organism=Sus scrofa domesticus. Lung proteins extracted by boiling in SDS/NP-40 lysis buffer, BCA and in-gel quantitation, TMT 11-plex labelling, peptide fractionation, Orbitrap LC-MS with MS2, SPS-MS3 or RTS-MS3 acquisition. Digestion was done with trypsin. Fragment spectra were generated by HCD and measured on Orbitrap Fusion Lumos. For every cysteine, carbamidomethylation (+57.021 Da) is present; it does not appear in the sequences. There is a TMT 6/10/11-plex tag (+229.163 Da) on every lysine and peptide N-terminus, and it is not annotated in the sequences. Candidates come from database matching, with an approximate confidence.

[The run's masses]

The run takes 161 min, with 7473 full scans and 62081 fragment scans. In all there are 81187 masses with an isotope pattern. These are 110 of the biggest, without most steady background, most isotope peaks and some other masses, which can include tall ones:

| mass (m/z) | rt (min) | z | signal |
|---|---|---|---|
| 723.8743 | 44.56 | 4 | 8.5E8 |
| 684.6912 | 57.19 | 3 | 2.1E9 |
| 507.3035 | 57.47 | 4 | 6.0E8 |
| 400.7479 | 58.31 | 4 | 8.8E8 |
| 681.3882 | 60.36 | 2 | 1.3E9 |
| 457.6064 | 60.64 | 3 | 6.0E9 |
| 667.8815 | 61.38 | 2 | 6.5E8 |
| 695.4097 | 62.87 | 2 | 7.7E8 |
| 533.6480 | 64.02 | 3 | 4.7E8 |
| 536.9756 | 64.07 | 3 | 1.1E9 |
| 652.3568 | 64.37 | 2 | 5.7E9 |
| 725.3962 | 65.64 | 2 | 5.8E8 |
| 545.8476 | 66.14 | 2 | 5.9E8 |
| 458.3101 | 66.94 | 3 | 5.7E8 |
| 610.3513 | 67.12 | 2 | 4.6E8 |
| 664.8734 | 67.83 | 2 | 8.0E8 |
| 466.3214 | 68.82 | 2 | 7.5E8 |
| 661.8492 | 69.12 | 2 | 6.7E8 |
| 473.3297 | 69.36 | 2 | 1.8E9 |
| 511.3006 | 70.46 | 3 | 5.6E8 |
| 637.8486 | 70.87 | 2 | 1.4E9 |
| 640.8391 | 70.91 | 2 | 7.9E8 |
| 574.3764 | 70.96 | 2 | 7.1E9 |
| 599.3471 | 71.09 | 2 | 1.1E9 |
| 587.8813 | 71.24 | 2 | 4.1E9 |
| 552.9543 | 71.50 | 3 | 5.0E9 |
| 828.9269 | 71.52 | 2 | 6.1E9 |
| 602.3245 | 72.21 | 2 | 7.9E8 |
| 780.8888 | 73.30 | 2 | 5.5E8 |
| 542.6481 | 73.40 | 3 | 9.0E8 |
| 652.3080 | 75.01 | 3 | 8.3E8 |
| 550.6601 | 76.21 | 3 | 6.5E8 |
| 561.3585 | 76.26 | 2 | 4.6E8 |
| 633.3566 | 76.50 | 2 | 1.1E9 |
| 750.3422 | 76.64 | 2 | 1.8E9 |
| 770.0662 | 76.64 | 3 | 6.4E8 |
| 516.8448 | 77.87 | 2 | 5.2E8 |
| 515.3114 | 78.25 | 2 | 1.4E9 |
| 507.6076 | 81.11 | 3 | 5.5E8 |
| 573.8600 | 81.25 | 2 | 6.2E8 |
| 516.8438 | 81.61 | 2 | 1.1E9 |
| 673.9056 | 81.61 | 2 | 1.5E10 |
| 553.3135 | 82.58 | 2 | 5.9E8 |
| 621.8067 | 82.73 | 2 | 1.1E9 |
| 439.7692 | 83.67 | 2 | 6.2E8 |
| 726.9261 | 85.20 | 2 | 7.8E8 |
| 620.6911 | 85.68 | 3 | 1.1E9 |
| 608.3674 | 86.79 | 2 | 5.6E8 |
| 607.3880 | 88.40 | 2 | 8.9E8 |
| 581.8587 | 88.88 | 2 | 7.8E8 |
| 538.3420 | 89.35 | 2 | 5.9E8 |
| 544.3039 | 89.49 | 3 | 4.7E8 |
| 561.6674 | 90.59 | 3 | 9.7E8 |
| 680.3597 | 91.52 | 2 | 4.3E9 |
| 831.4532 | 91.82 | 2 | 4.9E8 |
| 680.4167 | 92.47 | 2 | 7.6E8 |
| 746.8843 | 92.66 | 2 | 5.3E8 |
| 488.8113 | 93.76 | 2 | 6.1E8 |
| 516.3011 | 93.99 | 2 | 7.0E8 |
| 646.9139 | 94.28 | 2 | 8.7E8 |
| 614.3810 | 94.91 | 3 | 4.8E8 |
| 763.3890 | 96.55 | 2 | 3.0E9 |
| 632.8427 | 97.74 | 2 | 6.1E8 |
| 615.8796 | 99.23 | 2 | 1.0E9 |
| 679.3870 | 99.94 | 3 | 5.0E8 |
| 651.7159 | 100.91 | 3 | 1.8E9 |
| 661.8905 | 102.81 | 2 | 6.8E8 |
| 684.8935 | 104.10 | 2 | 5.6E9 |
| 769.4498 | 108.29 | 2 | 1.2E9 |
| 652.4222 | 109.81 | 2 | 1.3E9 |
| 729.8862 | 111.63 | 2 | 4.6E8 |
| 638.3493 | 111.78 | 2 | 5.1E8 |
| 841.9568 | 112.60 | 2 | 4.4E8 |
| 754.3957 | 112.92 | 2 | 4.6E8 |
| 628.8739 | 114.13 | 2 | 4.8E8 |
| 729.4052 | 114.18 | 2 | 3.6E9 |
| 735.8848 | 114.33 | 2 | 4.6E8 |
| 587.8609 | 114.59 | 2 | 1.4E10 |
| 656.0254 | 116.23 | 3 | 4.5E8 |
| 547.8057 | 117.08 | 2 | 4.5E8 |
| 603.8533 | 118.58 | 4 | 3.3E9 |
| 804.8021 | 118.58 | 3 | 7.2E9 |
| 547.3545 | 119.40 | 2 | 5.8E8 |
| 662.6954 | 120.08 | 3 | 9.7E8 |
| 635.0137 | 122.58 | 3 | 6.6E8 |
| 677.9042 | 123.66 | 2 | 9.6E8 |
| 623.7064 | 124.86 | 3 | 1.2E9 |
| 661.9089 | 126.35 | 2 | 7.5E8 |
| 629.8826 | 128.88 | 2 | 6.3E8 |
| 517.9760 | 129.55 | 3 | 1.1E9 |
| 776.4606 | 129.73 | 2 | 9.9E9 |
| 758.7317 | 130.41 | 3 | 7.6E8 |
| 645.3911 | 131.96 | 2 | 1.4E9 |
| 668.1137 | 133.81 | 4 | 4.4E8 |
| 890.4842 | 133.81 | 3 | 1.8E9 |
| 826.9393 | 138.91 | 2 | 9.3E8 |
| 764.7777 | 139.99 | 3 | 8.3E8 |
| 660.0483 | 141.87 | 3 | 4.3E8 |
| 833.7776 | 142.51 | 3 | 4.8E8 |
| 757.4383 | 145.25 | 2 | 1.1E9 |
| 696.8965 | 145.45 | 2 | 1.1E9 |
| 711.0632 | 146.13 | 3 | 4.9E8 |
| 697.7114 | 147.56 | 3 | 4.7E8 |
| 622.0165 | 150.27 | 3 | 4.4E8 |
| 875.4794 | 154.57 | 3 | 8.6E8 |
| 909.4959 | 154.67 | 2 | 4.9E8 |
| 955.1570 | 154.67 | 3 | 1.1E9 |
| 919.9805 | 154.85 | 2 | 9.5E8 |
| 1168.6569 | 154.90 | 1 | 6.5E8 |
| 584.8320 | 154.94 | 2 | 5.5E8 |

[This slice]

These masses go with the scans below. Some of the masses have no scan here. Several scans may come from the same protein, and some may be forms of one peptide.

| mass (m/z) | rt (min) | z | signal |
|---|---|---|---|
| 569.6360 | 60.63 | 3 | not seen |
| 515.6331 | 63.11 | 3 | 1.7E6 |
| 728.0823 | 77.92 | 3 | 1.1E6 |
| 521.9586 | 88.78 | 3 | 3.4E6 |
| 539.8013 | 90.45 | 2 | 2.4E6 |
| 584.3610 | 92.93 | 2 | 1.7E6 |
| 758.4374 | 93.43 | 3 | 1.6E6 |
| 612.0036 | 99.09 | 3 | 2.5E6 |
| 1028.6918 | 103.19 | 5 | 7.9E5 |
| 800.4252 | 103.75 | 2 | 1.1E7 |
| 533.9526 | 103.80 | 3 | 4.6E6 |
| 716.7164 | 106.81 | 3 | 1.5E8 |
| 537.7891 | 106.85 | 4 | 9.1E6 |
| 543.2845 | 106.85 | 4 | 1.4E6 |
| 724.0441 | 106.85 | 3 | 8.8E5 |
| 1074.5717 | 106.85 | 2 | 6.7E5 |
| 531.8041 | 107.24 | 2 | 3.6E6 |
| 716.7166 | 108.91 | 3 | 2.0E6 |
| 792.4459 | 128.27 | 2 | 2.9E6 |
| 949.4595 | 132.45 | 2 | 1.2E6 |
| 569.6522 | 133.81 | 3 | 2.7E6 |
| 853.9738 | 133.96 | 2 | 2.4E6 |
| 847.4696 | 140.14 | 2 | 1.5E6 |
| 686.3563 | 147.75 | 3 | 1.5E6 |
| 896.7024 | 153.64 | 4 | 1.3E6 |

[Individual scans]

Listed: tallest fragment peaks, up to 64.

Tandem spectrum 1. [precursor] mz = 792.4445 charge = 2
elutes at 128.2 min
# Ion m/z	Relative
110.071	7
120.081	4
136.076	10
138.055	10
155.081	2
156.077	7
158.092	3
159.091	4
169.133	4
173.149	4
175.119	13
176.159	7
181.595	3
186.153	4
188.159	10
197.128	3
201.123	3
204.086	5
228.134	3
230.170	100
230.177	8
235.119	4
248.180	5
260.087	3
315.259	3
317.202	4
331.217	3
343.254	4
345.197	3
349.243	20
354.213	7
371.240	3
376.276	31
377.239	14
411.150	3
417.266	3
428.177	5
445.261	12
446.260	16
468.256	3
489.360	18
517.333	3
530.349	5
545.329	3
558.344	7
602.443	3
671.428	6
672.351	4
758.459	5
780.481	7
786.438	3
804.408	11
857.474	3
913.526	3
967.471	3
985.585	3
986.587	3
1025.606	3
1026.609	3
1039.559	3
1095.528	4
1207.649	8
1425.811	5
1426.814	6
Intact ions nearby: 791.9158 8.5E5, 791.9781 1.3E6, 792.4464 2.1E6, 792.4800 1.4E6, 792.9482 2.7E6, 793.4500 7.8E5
First choice: FS(-h2o)VSGDYQLK [fairly confident]
Peaks accounted for:
F immonium: 120.08
Y immonium: 136.08
whole tag: 230.17
int(SGD): 260.09
a1: 349.24
y1: 376.28
b1: 377.24
b2: 446.26
y6-NH3(2+): 468.26
y2: 489.36
a3: 517.33
b3: 545.33
y4: 780.48
b6: 804.41
b7: 967.47
y7: 1039.56
b8: 1095.53
y9: 1207.65

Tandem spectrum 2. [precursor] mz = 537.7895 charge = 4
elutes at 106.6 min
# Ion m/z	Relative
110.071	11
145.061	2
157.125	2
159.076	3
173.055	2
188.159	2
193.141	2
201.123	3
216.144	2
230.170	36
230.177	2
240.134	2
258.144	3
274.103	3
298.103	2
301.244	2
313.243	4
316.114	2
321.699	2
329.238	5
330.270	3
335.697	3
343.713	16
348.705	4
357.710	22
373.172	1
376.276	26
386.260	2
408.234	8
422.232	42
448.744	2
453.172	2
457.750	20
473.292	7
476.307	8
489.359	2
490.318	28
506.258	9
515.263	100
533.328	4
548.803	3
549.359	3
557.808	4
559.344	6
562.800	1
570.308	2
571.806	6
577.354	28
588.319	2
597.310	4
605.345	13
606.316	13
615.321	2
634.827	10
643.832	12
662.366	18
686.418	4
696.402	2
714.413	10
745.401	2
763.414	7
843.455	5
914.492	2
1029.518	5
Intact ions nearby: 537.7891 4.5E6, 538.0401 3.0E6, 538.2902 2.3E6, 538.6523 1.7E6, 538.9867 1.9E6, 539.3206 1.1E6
First choice: VFTHEADLSGVTGDNK [confident]
Peaks accounted for:
H immonium: 110.07
int(SG): 145.06
int(TG): 159.08
int(GD): 173.06
int(LS): 201.12
whole tag: 230.17
int(LSG-H2O): 240.13
int(LSG): 258.14
int(TGD): 274.10
int(EAD-H2O): 298.10
a1: 301.24
int(EAD): 316.11
b1: 329.24
b4-H2O(2+): 348.71
b4(2+): 357.71
int(DLSG): 373.17
y1: 376.28
b5(2+): 422.23
b6-H2O(2+): 448.74
int(HEAD): 453.17
b6(2+): 457.75
y2-NH3: 473.29
b2: 476.31
y2: 490.32
b7-H2O(2+): 506.26
b7(2+): 515.26
a3: 549.36
b3-H2O: 559.34
b8-H2O(2+): 562.80
b8(2+): 571.81
b3: 577.35
y3-NH3: 588.32
y3: 605.35
b9-H2O(2+): 606.32
b9(2+): 615.32
b10-H2O(2+): 634.83
b10(2+): 643.83
y4: 662.37
a4: 686.42
b4-H2O: 696.40
b4: 714.41
y5-H2O: 745.40
y5: 763.41
b5: 843.46
b6: 914.49
b7: 1029.52

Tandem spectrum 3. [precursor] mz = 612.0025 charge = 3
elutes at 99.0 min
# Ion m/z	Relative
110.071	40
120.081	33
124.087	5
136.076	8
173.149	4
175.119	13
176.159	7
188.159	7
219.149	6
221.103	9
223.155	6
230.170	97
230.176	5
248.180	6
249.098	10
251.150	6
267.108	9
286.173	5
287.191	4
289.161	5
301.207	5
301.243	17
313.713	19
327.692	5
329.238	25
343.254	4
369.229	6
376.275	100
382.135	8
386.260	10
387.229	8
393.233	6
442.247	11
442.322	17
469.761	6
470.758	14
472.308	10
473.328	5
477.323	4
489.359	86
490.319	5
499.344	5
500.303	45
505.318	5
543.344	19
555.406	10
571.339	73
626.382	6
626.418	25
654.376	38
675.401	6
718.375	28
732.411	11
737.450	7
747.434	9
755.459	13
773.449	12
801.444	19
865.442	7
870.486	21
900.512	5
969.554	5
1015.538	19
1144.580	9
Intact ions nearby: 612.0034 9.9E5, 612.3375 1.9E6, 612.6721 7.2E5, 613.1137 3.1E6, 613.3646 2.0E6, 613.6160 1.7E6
First choice: VGNAM(ox)FVDEHLK [confident]
Peaks accounted for:
H immonium: 110.07
F immonium: 120.08
int(HL-CO): 223.16
whole tag: 230.17
int(EH-H2O): 249.10
int(HL): 251.15
int(EH): 267.11
a1: 301.24
y3(2+): 313.71
b1: 329.24
y4-H2O(2+): 369.23
y1: 376.28
int(DEH): 382.14
b2: 386.26
a3: 472.31
y2: 489.36
b3: 500.30
a4: 543.34
b4: 571.34
y3: 626.42
b5-CH4SO: 654.38
b5: 718.38
y4-H2O: 737.45
y4: 755.46
b6-CH4SO: 801.44
b6: 865.44
y5: 870.49
b7-CH4SO: 900.51
y6: 969.55
b8-CH4SO: 1015.54
b9-CH4SO: 1144.58

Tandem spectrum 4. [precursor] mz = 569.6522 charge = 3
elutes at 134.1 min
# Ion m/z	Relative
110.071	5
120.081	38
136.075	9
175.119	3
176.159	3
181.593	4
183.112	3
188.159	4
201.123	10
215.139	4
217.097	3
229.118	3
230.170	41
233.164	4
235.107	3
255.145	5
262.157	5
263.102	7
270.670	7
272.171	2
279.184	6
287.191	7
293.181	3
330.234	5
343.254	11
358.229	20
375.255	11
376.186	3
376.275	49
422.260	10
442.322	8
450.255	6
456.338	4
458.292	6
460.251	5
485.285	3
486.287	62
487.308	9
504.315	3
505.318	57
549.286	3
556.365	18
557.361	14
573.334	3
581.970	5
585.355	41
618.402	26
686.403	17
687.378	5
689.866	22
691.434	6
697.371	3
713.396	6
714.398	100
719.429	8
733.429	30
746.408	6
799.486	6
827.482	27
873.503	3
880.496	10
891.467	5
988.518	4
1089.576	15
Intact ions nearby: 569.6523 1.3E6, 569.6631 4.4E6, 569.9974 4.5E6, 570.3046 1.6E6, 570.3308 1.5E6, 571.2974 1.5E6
First choice: LVNYPGFNISTPR [confident]
Peaks accounted for:
F immonium: 120.08
Y immonium: 136.08
y1: 175.12
whole tag: 230.17
y2-NH3: 255.15
y2: 272.17
b1: 343.25
b2: 442.32
y4: 460.25
b3: 556.37
y5: 573.33
y6: 687.38
a4: 691.43
b4: 719.43
b6: 873.50
y8: 891.47
y9: 988.52
Further peaks fit a co-eluting peptide: QQVELFDLEK/3 at m/z 569.66, with y1 376.28, b2 486.29, y2 505.32, b3 585.36, y3 618.40, b4 714.40, y4 733.43, b5 827.48, y5 880.50, b7 1089.58

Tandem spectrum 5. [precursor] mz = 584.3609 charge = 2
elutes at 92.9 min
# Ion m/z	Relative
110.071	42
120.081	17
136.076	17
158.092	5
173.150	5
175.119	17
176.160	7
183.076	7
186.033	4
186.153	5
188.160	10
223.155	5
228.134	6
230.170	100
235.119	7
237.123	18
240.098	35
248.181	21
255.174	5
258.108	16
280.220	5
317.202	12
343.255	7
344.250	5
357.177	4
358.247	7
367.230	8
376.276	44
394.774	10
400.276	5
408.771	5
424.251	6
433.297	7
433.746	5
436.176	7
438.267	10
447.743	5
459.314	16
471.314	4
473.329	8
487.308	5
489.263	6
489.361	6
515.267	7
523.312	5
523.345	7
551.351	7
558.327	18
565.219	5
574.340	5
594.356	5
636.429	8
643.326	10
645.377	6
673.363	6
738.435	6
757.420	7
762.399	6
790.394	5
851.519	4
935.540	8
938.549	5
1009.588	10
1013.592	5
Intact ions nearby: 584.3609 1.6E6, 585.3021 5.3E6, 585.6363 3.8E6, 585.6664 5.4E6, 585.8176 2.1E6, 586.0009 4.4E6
First choice: SLGSAFK [confident]
Peaks accounted for:
F immonium: 120.08
whole tag: 230.17
b1: 317.20
y1: 376.28
a3: 459.31
b3: 487.31
y2: 523.35
b4: 574.34
b5: 645.38
y5: 738.44
y6: 851.52

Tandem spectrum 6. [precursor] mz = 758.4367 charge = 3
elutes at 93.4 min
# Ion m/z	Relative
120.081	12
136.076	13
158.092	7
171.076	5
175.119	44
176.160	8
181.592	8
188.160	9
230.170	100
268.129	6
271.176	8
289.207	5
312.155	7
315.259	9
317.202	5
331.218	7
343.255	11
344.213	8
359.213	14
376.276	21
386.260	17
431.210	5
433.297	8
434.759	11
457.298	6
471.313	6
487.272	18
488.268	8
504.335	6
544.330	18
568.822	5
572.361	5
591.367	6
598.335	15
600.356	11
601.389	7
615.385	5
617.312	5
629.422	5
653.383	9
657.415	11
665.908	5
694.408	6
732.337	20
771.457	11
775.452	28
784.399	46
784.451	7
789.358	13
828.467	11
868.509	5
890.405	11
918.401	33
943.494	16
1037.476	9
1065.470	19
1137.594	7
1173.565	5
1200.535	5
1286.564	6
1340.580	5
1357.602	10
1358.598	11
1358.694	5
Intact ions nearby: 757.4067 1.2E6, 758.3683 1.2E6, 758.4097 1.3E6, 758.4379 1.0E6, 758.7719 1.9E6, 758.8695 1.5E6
First choice: EQLLDDTPKPSSQK [confident]
Peaks accounted for:
whole tag: 230.17
a1: 331.22
b1: 359.21
y1: 376.28
b2: 487.27
y2: 504.34
a3: 572.36
y3: 591.37
b3: 600.36
y7(2+): 615.39
y8(2+): 665.91
y5: 775.45
b5: 828.47
b6: 943.49

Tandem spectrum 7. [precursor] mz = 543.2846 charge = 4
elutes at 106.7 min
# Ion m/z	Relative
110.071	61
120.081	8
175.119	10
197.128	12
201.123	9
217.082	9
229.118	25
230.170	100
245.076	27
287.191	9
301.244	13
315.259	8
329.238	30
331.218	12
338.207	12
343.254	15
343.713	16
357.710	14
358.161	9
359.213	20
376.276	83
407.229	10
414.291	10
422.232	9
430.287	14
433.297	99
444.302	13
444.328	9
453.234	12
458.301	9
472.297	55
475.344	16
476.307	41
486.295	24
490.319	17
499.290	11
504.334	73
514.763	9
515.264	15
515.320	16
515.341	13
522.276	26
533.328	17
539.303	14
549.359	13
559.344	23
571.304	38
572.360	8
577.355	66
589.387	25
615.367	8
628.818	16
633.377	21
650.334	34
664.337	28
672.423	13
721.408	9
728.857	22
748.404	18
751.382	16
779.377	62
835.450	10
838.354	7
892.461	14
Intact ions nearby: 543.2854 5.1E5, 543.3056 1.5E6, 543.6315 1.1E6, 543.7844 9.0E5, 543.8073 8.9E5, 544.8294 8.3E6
Against scan 2, the neutral mass is about 21.98 Da heavier. Shared peaks include that scan's b1, b2, b3, b4(2+), b5(2+), b7(2+), y1 and y2.
First choice: VFTHEADLSGVTGDNK, carrying a sodium ion in place of a proton (+21.982 Da) at an undetermined site [fairly confident]
Peaks accounted for:
H immonium: 110.07
F immonium: 120.08
whole tag: 230.17
a1: 301.24
b1: 329.24
b4(2+): 357.71
y1: 376.28
b5(2+): 422.23
b2-H2O: 458.30
b2: 476.31
y2: 490.32
y8(2+): 514.76
b7(2+): 515.26
a3: 549.36
b3-H2O: 559.34
y9(2+): 571.30
b3: 577.36
y10(2+): 628.82
y11(2+): 664.34
y12(2+): 728.86

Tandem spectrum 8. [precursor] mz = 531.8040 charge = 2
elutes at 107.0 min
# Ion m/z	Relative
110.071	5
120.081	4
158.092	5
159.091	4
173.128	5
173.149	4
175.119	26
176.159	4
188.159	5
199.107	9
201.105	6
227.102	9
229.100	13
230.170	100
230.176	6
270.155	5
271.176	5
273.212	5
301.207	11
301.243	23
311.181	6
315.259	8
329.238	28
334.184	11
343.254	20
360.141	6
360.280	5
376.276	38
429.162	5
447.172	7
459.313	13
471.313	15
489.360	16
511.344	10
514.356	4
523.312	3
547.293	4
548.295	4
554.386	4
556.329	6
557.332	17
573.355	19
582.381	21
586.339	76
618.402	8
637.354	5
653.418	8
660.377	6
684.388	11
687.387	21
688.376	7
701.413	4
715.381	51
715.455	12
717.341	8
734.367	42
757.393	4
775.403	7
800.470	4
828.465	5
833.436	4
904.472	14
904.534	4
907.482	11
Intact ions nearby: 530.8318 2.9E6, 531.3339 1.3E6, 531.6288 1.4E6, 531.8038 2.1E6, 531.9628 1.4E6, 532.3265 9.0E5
First choice: VPMMSLR [confident]
Peaks accounted for:
y1-NH3: 158.09
y1: 175.12
whole tag: 230.17
y2-NH3: 271.18
a1: 301.24
b1: 329.24
int(PMM): 360.14
int(PMMS): 447.17
b3: 557.33
a4: 660.38
b4: 688.38
y6-NH3: 717.34
y6: 734.37
b5-H2O: 757.39
b5: 775.40
Further peaks fit a co-eluting peptide: APIAAPEPELK/3 at m/z 531.99, with y1 376.28, y2 489.36, b3 511.34, b4 582.38, y3 618.40, b5 653.42, y4 715.46

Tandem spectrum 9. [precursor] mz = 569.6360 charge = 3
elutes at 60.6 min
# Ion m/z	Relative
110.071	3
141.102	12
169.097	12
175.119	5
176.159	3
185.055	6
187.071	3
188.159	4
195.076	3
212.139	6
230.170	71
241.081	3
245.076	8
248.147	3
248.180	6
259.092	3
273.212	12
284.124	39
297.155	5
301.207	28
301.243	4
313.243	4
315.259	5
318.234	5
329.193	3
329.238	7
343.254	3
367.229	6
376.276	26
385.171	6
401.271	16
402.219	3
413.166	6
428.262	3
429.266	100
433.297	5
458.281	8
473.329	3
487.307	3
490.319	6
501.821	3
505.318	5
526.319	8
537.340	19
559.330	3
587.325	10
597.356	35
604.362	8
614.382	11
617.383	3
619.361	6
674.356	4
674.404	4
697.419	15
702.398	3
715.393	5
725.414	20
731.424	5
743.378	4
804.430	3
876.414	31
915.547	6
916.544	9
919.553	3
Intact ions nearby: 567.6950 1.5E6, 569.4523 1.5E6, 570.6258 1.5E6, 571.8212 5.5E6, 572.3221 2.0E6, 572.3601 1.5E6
First choice: VEESSDVQNNK [fairly confident]
Peaks accounted for:
whole tag: 230.17
a1: 301.24
b1: 329.24
y1: 376.28
b2: 458.28
y2: 490.32
a3: 559.33
b3: 587.33
y3: 604.36
b4: 674.36
y4-NH3: 715.39
b5-H2O: 743.38
b6: 876.41

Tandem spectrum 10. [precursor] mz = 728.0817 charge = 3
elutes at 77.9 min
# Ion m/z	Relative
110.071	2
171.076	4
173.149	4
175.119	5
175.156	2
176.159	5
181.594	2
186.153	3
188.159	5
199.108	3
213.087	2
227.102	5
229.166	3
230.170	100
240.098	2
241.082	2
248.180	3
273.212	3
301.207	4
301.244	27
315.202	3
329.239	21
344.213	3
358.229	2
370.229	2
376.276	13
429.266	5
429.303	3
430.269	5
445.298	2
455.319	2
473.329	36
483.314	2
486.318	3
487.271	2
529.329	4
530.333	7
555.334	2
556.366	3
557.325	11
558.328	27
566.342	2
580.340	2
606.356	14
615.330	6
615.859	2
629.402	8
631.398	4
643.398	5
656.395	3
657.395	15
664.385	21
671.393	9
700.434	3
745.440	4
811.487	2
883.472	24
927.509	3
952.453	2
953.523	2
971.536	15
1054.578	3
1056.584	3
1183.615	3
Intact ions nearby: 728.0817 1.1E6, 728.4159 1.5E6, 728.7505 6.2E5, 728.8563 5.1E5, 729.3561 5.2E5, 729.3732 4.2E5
First choice: VPESKPDPENGTPK [confident]
Peaks accounted for:
whole tag: 230.17
a1: 301.24
b1: 329.24
y1: 376.28
y2-H2O: 455.32
y2: 473.33
b3: 555.33
y3-H2O: 556.37
b7(2+): 606.36
y4: 631.40
int(PESK): 671.39
y5: 745.44
int(PESKPD): 883.47
y13(2+): 927.51
y7-H2O: 953.52
y7: 971.54
y9: 1183.62

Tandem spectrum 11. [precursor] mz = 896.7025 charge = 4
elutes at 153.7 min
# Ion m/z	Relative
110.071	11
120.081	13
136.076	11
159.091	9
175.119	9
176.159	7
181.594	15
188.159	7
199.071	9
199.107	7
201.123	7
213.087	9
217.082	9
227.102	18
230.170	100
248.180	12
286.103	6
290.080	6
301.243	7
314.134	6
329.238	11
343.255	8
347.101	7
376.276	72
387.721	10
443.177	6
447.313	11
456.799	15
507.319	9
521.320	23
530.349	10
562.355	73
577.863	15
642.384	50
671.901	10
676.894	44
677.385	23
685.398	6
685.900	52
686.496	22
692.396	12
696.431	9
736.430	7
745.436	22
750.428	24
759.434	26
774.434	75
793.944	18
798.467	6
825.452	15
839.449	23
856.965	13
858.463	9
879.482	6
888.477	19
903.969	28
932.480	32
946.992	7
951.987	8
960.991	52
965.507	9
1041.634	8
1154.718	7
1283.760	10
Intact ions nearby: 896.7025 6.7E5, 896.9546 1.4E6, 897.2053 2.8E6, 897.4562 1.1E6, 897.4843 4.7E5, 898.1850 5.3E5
First choice: VKPEELESFCEGGMLDSDTLNPDWK [confident]
Peaks accounted for:
F immonium: 120.08
W immonium: 159.09
int(ES-H2O): 199.07
int(PE-CO): 199.11
int(PD): 213.09
int(ES): 217.08
int(PE): 227.10
whole tag: 230.17
int(CE): 290.08
a1: 301.24
b1: 329.24
int(CEG): 347.10
y1: 376.28
y4(2+): 387.72
b4(2+): 456.80
b5(2+): 521.32
y2: 562.36
b6(2+): 577.86
b7(2+): 642.38
b8-H2O(2+): 676.89
y3: 677.39
b8(2+): 685.90
b2: 686.50
b9-H2O(2+): 750.43
b9(2+): 759.43
y4: 774.43
b10(2+): 839.45
y5: 888.48
b11(2+): 903.97
b12(2+): 932.48
b13-H2O(2+): 951.99
b13(2+): 960.99
b5: 1041.63
b6: 1154.72
b7: 1283.76

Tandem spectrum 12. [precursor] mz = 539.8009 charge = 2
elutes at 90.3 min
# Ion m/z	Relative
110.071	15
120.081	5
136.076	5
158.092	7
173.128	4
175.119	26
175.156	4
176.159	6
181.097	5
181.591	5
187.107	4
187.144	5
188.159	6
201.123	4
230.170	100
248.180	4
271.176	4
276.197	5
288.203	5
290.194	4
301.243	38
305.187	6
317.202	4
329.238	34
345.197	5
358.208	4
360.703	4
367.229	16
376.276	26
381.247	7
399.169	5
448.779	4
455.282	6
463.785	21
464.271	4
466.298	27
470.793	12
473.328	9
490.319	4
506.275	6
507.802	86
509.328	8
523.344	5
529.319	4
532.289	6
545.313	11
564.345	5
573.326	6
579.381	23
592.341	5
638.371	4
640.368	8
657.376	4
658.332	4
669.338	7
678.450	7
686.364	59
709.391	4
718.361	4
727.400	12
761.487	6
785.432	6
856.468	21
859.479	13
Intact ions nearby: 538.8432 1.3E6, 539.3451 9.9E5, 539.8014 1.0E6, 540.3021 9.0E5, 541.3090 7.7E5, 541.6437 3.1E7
Relative to scan 8, this peptide measures about 15.99 Da heavier. The peaks in common include that scan's b1 and y1. Moved by the same mass: that scan's b3 to 573.33.
First choice: VPM(ox)MSLR [fairly confident]
Peaks accounted for:
y1-NH3: 158.09
y1: 175.12
whole tag: 230.17
y2-NH3: 271.18
y2: 288.20
a1: 301.24
b1: 329.24
y3-NH3: 358.21
y4: 506.28
precursor-CH4SO(2+): 507.80
b3-CH4SO: 509.33
b3: 573.33
b4-CH4SO: 640.37
y6-CH4SO: 686.36
b5-CH4SO: 727.40

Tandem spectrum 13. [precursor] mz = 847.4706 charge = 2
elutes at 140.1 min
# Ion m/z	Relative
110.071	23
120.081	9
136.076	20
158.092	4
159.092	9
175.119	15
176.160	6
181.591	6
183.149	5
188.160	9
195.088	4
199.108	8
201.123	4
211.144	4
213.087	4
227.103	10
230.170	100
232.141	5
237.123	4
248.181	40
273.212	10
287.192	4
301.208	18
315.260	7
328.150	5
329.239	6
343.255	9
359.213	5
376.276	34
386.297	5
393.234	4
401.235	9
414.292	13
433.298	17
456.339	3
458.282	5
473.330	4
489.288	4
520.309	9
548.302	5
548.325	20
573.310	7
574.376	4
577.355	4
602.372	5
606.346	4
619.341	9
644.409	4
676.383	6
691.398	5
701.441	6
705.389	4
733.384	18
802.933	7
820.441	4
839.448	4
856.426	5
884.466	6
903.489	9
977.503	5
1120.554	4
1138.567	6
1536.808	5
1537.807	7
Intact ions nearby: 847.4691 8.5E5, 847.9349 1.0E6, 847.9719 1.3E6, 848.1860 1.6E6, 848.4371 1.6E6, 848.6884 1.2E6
First choice: ALYNETESLLVGR [confident]
Peaks accounted for:
Y immonium: 136.08
y1-NH3: 158.09
y1: 175.12
whole tag: 230.17
y2: 232.14
a1: 273.21
b1: 301.21
a2: 386.30
b2: 414.29
b3: 577.36
y6: 644.41
b4: 691.40
b5: 820.44

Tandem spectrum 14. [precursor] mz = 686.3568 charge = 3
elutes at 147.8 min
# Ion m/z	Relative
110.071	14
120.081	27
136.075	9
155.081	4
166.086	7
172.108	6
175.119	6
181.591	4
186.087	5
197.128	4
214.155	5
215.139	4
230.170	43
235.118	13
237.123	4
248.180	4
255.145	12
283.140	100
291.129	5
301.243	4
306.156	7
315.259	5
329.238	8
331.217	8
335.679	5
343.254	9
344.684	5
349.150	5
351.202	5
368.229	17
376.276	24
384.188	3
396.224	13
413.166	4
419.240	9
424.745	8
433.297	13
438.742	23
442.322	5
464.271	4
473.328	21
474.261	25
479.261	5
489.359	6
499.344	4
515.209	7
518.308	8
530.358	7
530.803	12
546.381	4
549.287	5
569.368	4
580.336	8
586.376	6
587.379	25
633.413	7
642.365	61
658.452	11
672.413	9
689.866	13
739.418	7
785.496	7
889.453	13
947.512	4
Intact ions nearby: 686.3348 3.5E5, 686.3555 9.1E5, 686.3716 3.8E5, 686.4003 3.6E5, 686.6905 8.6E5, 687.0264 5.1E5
First choice: TPVDPHAIVPSNTDFAF [confident]
Peaks accounted for:
H immonium: 110.07
F immonium: 120.08
y1: 166.09
whole tag: 230.17
y2: 237.12
int(PHA): 306.16
b1: 331.22
y3: 384.19
int(PHAI): 419.24
b6(2+): 438.74
b7(2+): 474.26
a3: 499.34
int(PSNTD): 515.21
int(PHAIV): 518.31
b8(2+): 530.80
b9(2+): 580.34
b4: 642.37
b5: 739.42
b7: 947.51

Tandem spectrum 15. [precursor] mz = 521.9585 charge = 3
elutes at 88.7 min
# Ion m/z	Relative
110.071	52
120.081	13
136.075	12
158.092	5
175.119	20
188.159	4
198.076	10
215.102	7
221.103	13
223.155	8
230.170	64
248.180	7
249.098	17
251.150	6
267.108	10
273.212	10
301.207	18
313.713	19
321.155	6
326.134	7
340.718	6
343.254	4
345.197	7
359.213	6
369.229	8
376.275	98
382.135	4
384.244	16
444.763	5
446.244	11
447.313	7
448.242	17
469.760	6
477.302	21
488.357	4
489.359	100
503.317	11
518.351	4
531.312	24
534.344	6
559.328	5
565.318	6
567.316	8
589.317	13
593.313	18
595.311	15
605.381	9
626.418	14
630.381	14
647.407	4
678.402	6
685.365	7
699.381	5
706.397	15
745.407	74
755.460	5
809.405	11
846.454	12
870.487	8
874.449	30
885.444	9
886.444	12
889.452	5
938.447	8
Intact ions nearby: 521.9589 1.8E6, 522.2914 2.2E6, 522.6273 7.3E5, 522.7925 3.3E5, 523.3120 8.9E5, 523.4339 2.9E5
Against scan 3, the neutral mass is about 270.13 Da lighter. Shared peaks include that scan's y1, y2, y3, y3(2+), y4 and y5. Shifted by that mass: that scan's b4 to 301.21 (b1 here), b5 to 448.24 (b2 here), b6 to 595.31 (b3 here).
First choice: AM(ox)FVDEHLK [confident]
Peaks accounted for:
H immonium: 110.07
F immonium: 120.08
int(VD): 215.10
int(HL-CO): 223.16
whole tag: 230.17
int(EH-H2O): 249.10
int(HL): 251.15
int(EH): 267.11
a1: 273.21
b1: 301.21
y3(2+): 313.71
y4-H2O(2+): 369.23
y1: 376.28
int(DEH): 382.14
b2-CH4SO: 384.24
b2: 448.24
y2: 489.36
b3-CH4SO: 531.31
a3: 567.32
b3: 595.31
y3: 626.42
b4-CH4SO: 630.38
b5-CH4SO: 745.41
y4: 755.46
b5: 809.41
y5: 870.49
b6-CH4SO: 874.45
b6: 938.45

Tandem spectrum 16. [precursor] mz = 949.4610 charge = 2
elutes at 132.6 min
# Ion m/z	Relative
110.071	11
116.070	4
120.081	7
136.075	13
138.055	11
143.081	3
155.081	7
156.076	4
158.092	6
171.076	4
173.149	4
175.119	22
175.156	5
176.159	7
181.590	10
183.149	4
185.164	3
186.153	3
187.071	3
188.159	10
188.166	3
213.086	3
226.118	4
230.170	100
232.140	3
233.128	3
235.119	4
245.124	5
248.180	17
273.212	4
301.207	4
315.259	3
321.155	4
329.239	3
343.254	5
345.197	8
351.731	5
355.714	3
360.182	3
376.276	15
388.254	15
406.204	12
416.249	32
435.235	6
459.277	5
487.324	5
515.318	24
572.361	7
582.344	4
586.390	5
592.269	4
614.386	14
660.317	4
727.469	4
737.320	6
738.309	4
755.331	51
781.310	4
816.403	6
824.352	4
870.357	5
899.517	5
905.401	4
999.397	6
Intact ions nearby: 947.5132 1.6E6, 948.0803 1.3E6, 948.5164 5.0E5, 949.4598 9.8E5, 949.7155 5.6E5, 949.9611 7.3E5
First choice: WVVIGDEN(deam)YGEGSSR [confident]
Peaks accounted for:
Y immonium: 136.08
y1-NH3: 158.09
y1: 175.12
int(GE): 187.07
whole tag: 230.17
y2-NH3: 245.12
a1: 388.25
y4: 406.20
b1: 416.25
a2: 487.32
b2: 515.32
a3: 586.39
y6: 592.27
b3: 614.39
b4: 727.47
y7-H2O: 737.32
y7-NH3: 738.31
y7: 755.33
y8: 870.36
b6: 899.52
y9: 999.40

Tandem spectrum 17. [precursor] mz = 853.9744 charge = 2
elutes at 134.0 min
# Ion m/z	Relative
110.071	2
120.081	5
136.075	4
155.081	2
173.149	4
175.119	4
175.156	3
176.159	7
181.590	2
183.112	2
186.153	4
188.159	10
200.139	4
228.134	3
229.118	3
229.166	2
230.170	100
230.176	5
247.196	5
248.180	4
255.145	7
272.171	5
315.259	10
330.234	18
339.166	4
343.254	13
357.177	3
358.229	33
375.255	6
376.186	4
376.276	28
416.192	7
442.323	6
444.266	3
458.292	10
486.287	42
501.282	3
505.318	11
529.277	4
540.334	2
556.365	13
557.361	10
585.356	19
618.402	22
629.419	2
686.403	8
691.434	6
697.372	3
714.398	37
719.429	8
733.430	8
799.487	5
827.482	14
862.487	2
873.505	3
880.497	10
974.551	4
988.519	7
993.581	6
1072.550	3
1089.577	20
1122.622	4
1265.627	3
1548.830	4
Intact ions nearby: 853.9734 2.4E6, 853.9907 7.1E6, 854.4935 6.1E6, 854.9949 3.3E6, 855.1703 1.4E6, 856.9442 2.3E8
Same neutral mass as scan 4, at another charge and at about the same time. Shared peaks include that scan's b1, b2, b3, b4, b6, y1, y2 and y9.
First choice: LVNYPGFNISTPR [fairly confident]
Peaks accounted for:
F immonium: 120.08
Y immonium: 136.08
y1: 175.12
whole tag: 230.17
y2-NH3: 255.15
y2: 272.17
a1: 315.26
b1: 343.25
b2: 442.32
b3: 556.37
a4: 691.43
b4: 719.43
b6: 873.51
y9: 988.52
y11: 1265.63
Further peaks fit a co-eluting peptide: QQVELFDLEK/2 at m/z 853.99, with y1 376.28, b2 486.29, y2 505.32, b3 585.36, y3 618.40, b4 714.40, y4 733.43, b5 827.48, y5 880.50, b6 974.55, y6 993.58, b7 1089.58, y7 1122.62

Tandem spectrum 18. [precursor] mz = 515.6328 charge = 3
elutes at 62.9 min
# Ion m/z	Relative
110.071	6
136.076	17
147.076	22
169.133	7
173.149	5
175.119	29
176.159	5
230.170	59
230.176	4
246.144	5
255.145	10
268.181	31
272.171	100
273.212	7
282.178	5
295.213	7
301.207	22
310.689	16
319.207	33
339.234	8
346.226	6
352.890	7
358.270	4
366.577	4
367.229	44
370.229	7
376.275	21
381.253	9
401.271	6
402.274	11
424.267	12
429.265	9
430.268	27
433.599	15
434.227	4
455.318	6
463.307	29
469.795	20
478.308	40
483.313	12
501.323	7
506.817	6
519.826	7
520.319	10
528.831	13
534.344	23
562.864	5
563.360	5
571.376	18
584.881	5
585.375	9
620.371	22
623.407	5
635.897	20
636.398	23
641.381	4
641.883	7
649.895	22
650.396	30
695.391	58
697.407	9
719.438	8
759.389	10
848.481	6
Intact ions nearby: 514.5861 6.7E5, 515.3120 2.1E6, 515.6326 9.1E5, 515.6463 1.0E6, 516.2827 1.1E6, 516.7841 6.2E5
First choice: HPVGVEYASK [confident]
Peaks accounted for:
H immonium: 110.07
Y immonium: 136.08
whole tag: 230.17
b3(2+): 282.18
b4(2+): 310.69
a1: 339.23
b1: 367.23
y1: 376.28
y2: 463.31
y3: 534.34
b4: 620.37
y4: 697.41
b5: 719.44
b6: 848.48

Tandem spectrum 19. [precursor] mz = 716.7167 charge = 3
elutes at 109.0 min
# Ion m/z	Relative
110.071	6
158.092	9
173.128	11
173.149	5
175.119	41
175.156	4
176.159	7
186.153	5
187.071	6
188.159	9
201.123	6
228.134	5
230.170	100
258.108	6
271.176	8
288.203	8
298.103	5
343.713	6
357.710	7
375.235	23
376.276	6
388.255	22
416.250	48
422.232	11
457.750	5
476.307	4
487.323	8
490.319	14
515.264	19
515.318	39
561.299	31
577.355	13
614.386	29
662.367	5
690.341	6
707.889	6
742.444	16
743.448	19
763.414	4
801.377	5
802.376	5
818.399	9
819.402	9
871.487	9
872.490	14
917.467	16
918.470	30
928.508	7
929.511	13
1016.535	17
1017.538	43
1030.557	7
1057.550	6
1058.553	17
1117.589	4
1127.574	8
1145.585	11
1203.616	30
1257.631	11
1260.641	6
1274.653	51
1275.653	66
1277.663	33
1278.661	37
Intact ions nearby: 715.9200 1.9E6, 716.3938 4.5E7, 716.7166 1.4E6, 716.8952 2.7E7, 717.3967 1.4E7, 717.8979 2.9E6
Same neutral mass as scan 2, at another charge, but 2 min later. The peaks in common include that scan's b4(2+), b5(2+), b6(2+), b7(2+), y1, y2, y4 and y5.
First choice: VFTHEADLSGVTGDNK [fairly confident]
Peaks accounted for:
H immonium: 110.07
whole tag: 230.17
b4(2+): 357.71
y1: 376.28
b5(2+): 422.23
b6(2+): 457.75
b2: 476.31
y2: 490.32
b7(2+): 515.26
b3: 577.36
y4: 662.37
y5: 763.41
Further peaks fit a co-eluting peptide: WVVQEGESIR/2 at m/z 716.39, with y1 175.12, y2 288.20, y3 375.24, b2 515.32, y5 561.30, b3 614.39, y6 690.34, b4 742.44, y7 818.40, b5 871.49, y8 917.47, b6 928.51, y9 1016.54, b7 1057.55

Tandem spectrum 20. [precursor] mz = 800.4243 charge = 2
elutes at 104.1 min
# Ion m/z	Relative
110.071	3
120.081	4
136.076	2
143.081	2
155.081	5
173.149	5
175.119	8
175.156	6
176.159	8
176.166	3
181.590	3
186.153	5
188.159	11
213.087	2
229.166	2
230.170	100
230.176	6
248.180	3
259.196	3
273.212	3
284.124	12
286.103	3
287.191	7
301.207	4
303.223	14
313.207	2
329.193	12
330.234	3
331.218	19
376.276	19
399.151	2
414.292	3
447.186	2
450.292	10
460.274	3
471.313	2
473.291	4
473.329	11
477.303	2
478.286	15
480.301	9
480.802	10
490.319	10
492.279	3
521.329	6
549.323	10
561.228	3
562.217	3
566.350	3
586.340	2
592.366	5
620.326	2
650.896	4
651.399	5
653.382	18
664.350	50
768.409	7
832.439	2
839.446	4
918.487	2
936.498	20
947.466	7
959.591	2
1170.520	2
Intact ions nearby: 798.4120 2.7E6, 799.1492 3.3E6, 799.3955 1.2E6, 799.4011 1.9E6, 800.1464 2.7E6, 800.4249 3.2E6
First choice: TFADPADYNK [confident]
Peaks accounted for:
F immonium: 120.08
Y immonium: 136.08
int(DP): 213.09
whole tag: 230.17
int(ADP): 284.12
a1: 303.22
b1: 331.22
y1: 376.28
int(DPAD): 399.15
int(PADY): 447.19
a2: 450.29
b2-H2O: 460.27
y2-NH3: 473.29
b2: 478.29
y2: 490.32
a3: 521.33
b3: 549.32
int(PADYN): 561.23
y3: 653.38
b4: 664.35
y4: 768.41
b6: 832.44
y5: 839.45
y6-H2O: 918.49
y6: 936.50
b7: 947.47

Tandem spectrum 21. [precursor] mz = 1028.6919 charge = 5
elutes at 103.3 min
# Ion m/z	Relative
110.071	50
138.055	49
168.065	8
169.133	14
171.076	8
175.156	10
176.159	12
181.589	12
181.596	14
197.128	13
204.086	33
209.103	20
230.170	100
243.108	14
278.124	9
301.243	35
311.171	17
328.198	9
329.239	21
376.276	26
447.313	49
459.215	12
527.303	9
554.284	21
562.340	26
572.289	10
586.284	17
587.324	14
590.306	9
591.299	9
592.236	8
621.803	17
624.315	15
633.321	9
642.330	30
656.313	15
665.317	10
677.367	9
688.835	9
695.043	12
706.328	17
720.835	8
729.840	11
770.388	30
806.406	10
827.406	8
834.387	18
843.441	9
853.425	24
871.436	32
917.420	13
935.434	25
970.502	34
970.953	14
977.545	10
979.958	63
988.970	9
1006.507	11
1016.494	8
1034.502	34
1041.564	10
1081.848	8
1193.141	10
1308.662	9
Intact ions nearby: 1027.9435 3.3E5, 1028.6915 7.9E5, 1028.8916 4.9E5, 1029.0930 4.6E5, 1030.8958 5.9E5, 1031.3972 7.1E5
First choice: VM(ox)DDQTVHASEPVNQSFDYDSTETDESKEESKEDDAK as its M+1 isotope [fairly confident]
Peaks accounted for:
H immonium: 110.07
whole tag: 230.17
a1: 301.24
int(PVN): 311.17
b1: 329.24
y1: 376.28
y2: 447.31
b3-CH4SO: 527.30
y3: 562.34
b8(2+): 586.28
b3: 591.30
b9(2+): 621.80
b4-CH4SO: 642.33
b10-H2O(2+): 656.31
b10(2+): 665.32
y4: 677.37
b4: 706.33
b11-H2O(2+): 720.84
b11(2+): 729.84
b5-CH4SO: 770.39
y5: 806.41
b5: 834.39
b6-CH4SO: 871.44
b6-H2O: 917.42
b6: 935.43
b7-CH4SO: 970.50
a7: 1006.51
b7-H2O: 1016.49
b7: 1034.50
y12(2+): 1041.56

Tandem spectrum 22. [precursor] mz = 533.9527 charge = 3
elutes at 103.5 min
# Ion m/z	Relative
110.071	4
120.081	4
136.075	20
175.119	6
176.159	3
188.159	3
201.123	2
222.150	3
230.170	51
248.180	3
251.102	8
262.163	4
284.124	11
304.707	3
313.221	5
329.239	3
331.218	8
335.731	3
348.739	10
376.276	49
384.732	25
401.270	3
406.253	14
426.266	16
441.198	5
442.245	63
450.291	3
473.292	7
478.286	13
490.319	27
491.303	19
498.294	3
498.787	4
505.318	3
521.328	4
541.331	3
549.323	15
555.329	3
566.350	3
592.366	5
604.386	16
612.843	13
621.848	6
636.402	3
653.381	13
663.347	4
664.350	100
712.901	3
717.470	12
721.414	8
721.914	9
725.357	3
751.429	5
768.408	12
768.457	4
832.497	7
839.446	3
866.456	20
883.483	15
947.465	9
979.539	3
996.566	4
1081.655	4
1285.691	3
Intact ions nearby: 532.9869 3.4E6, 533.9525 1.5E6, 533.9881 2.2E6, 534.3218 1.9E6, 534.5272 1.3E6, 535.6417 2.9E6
Same neutral mass as scan 20, in a different charge state. Shared peaks include scan 20's b3, b4, b7, y1, y2, y3, y4 and y5.
First choice: TFADPADYNK [confident]
Peaks accounted for:
F immonium: 120.08
Y immonium: 136.08
whole tag: 230.17
int(ADP): 284.12
b1: 331.22
y1: 376.28
a2: 450.29
y2-NH3: 473.29
b2: 478.29
y2: 490.32
a3: 521.33
b3: 549.32
y3: 653.38
b4: 664.35
y4: 768.41
y5: 839.45
b7: 947.47

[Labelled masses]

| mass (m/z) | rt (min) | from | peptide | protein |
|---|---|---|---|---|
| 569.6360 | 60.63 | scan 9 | VEESSDVQNNK | ZCCHC8 |
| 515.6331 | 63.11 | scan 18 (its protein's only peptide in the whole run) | HPVGVEYASK | Haloacid dehalogenase-like hydrolase domain-containing protein 3 (A0A8D0MYW6) (rests on one peptide) |
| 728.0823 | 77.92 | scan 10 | VPESKPDPENGTPK | a variant or close relative of Serpin A3-8 (A0A4X1SFV1) |
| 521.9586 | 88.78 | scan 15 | AM(ox)FVDEHLK | Serpin A3-8 (A0A4X1SFV1) |
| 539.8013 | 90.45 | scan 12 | VPM(ox)MSLR | Serpin A3-8 (A0A4X1SFV1) |
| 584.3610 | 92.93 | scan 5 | SLGSAFK | Diacylglycerol kinase (A0A4X1VFR3) |
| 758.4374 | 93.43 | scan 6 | EQLLDDTPKPSSQK | Diacylglycerol kinase (A0A4X1VFR3) |
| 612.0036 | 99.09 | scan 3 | VGNAM(ox)FVDEHLK | Serpin A3-8 (A0A4X1SFV1) |
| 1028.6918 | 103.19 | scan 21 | VM(ox)DDQTVHASEPVNQSFDYDSTETDESKEESKEDDAK as its M+1 isotope | Diacylglycerol kinase (A0A4X1VFR3) |
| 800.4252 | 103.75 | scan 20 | TFADPADYNK | ACO2 |
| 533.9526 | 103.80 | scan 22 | TFADPADYNK | ACO2 |
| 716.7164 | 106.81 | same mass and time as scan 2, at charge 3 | VFTHEADLSGVTGDNK | Serpin A3-8 (A0A4X1SFV1) |
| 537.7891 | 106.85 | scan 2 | VFTHEADLSGVTGDNK | Serpin A3-8 (A0A4X1SFV1) |
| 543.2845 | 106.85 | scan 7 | VFTHEADLSGVTGDNK with a sodium ion in place of a proton (+21.982 Da); the site is not settled | Serpin A3-8 (A0A4X1SFV1) |
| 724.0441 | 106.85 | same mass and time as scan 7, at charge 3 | VFTHEADLSGVTGDNK with a sodium ion in place of a proton (+21.982 Da) (unlocalised) | Serpin A3-8 (A0A4X1SFV1) |
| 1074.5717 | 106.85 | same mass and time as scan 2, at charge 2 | VFTHEADLSGVTGDNK | Serpin A3-8 (A0A4X1SFV1) |
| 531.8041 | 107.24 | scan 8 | VPMMSLR | Serpin A3-8 (A0A4X1SFV1) |
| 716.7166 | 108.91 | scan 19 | VFTHEADLSGVTGDNK | Serpin A3-8 (A0A4X1SFV1) |
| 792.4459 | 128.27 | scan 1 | FS(-h2o)VSGDYQLK | Serpin A3-8 (A0A4X1SFV1) |
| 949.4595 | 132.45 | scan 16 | WVVIGDEN(deam)YGEGSSR | ACO2 |
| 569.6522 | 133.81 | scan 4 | LVNYPGFNISTPR | ZCCHC8 |
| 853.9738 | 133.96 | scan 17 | LVNYPGFNISTPR | ZCCHC8 |
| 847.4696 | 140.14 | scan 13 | ALYNETESLLVGR | Diacylglycerol kinase (A0A4X1VFR3) |
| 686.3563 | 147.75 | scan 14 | TPVDPHAIVPSNTDFAF | Serpin A3-8 (A0A4X1SFV1) |
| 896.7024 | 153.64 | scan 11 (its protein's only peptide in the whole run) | VKPEELESFCEGGMLDSDTLNPDWK | SCAF4 (rests on one peptide) |

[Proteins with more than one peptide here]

- Scans 1, 2, 3, 7, 8, 10, 12, 14, 15 and 19: 7 peptides of Serpin A3-8 (LOC396685, A0A4X1SFV1) or of its close relatives.
- Scans 4, 9 and 17: 2 peptides of Zinc finger CCHC domain-containing protein 8 (ZCCHC8, A0A4X1U8M6). These scans cover residues 236-246 and 447-459 of its 788 residues.
- Scans 5, 6, 13 and 21: 4 peptides of Diacylglycerol kinase (A0A4X1VFR3). These scans cover residues 597-610, 638-674, 1054-1066 and 1732-1738 of its 2052 residues.
- Scans 16, 20 and 22: 2 peptides of Aconitate hydratase, mitochondrial (ACO2, P16276). These scans cover residues 657-671 and 708-717 of its 781 residues.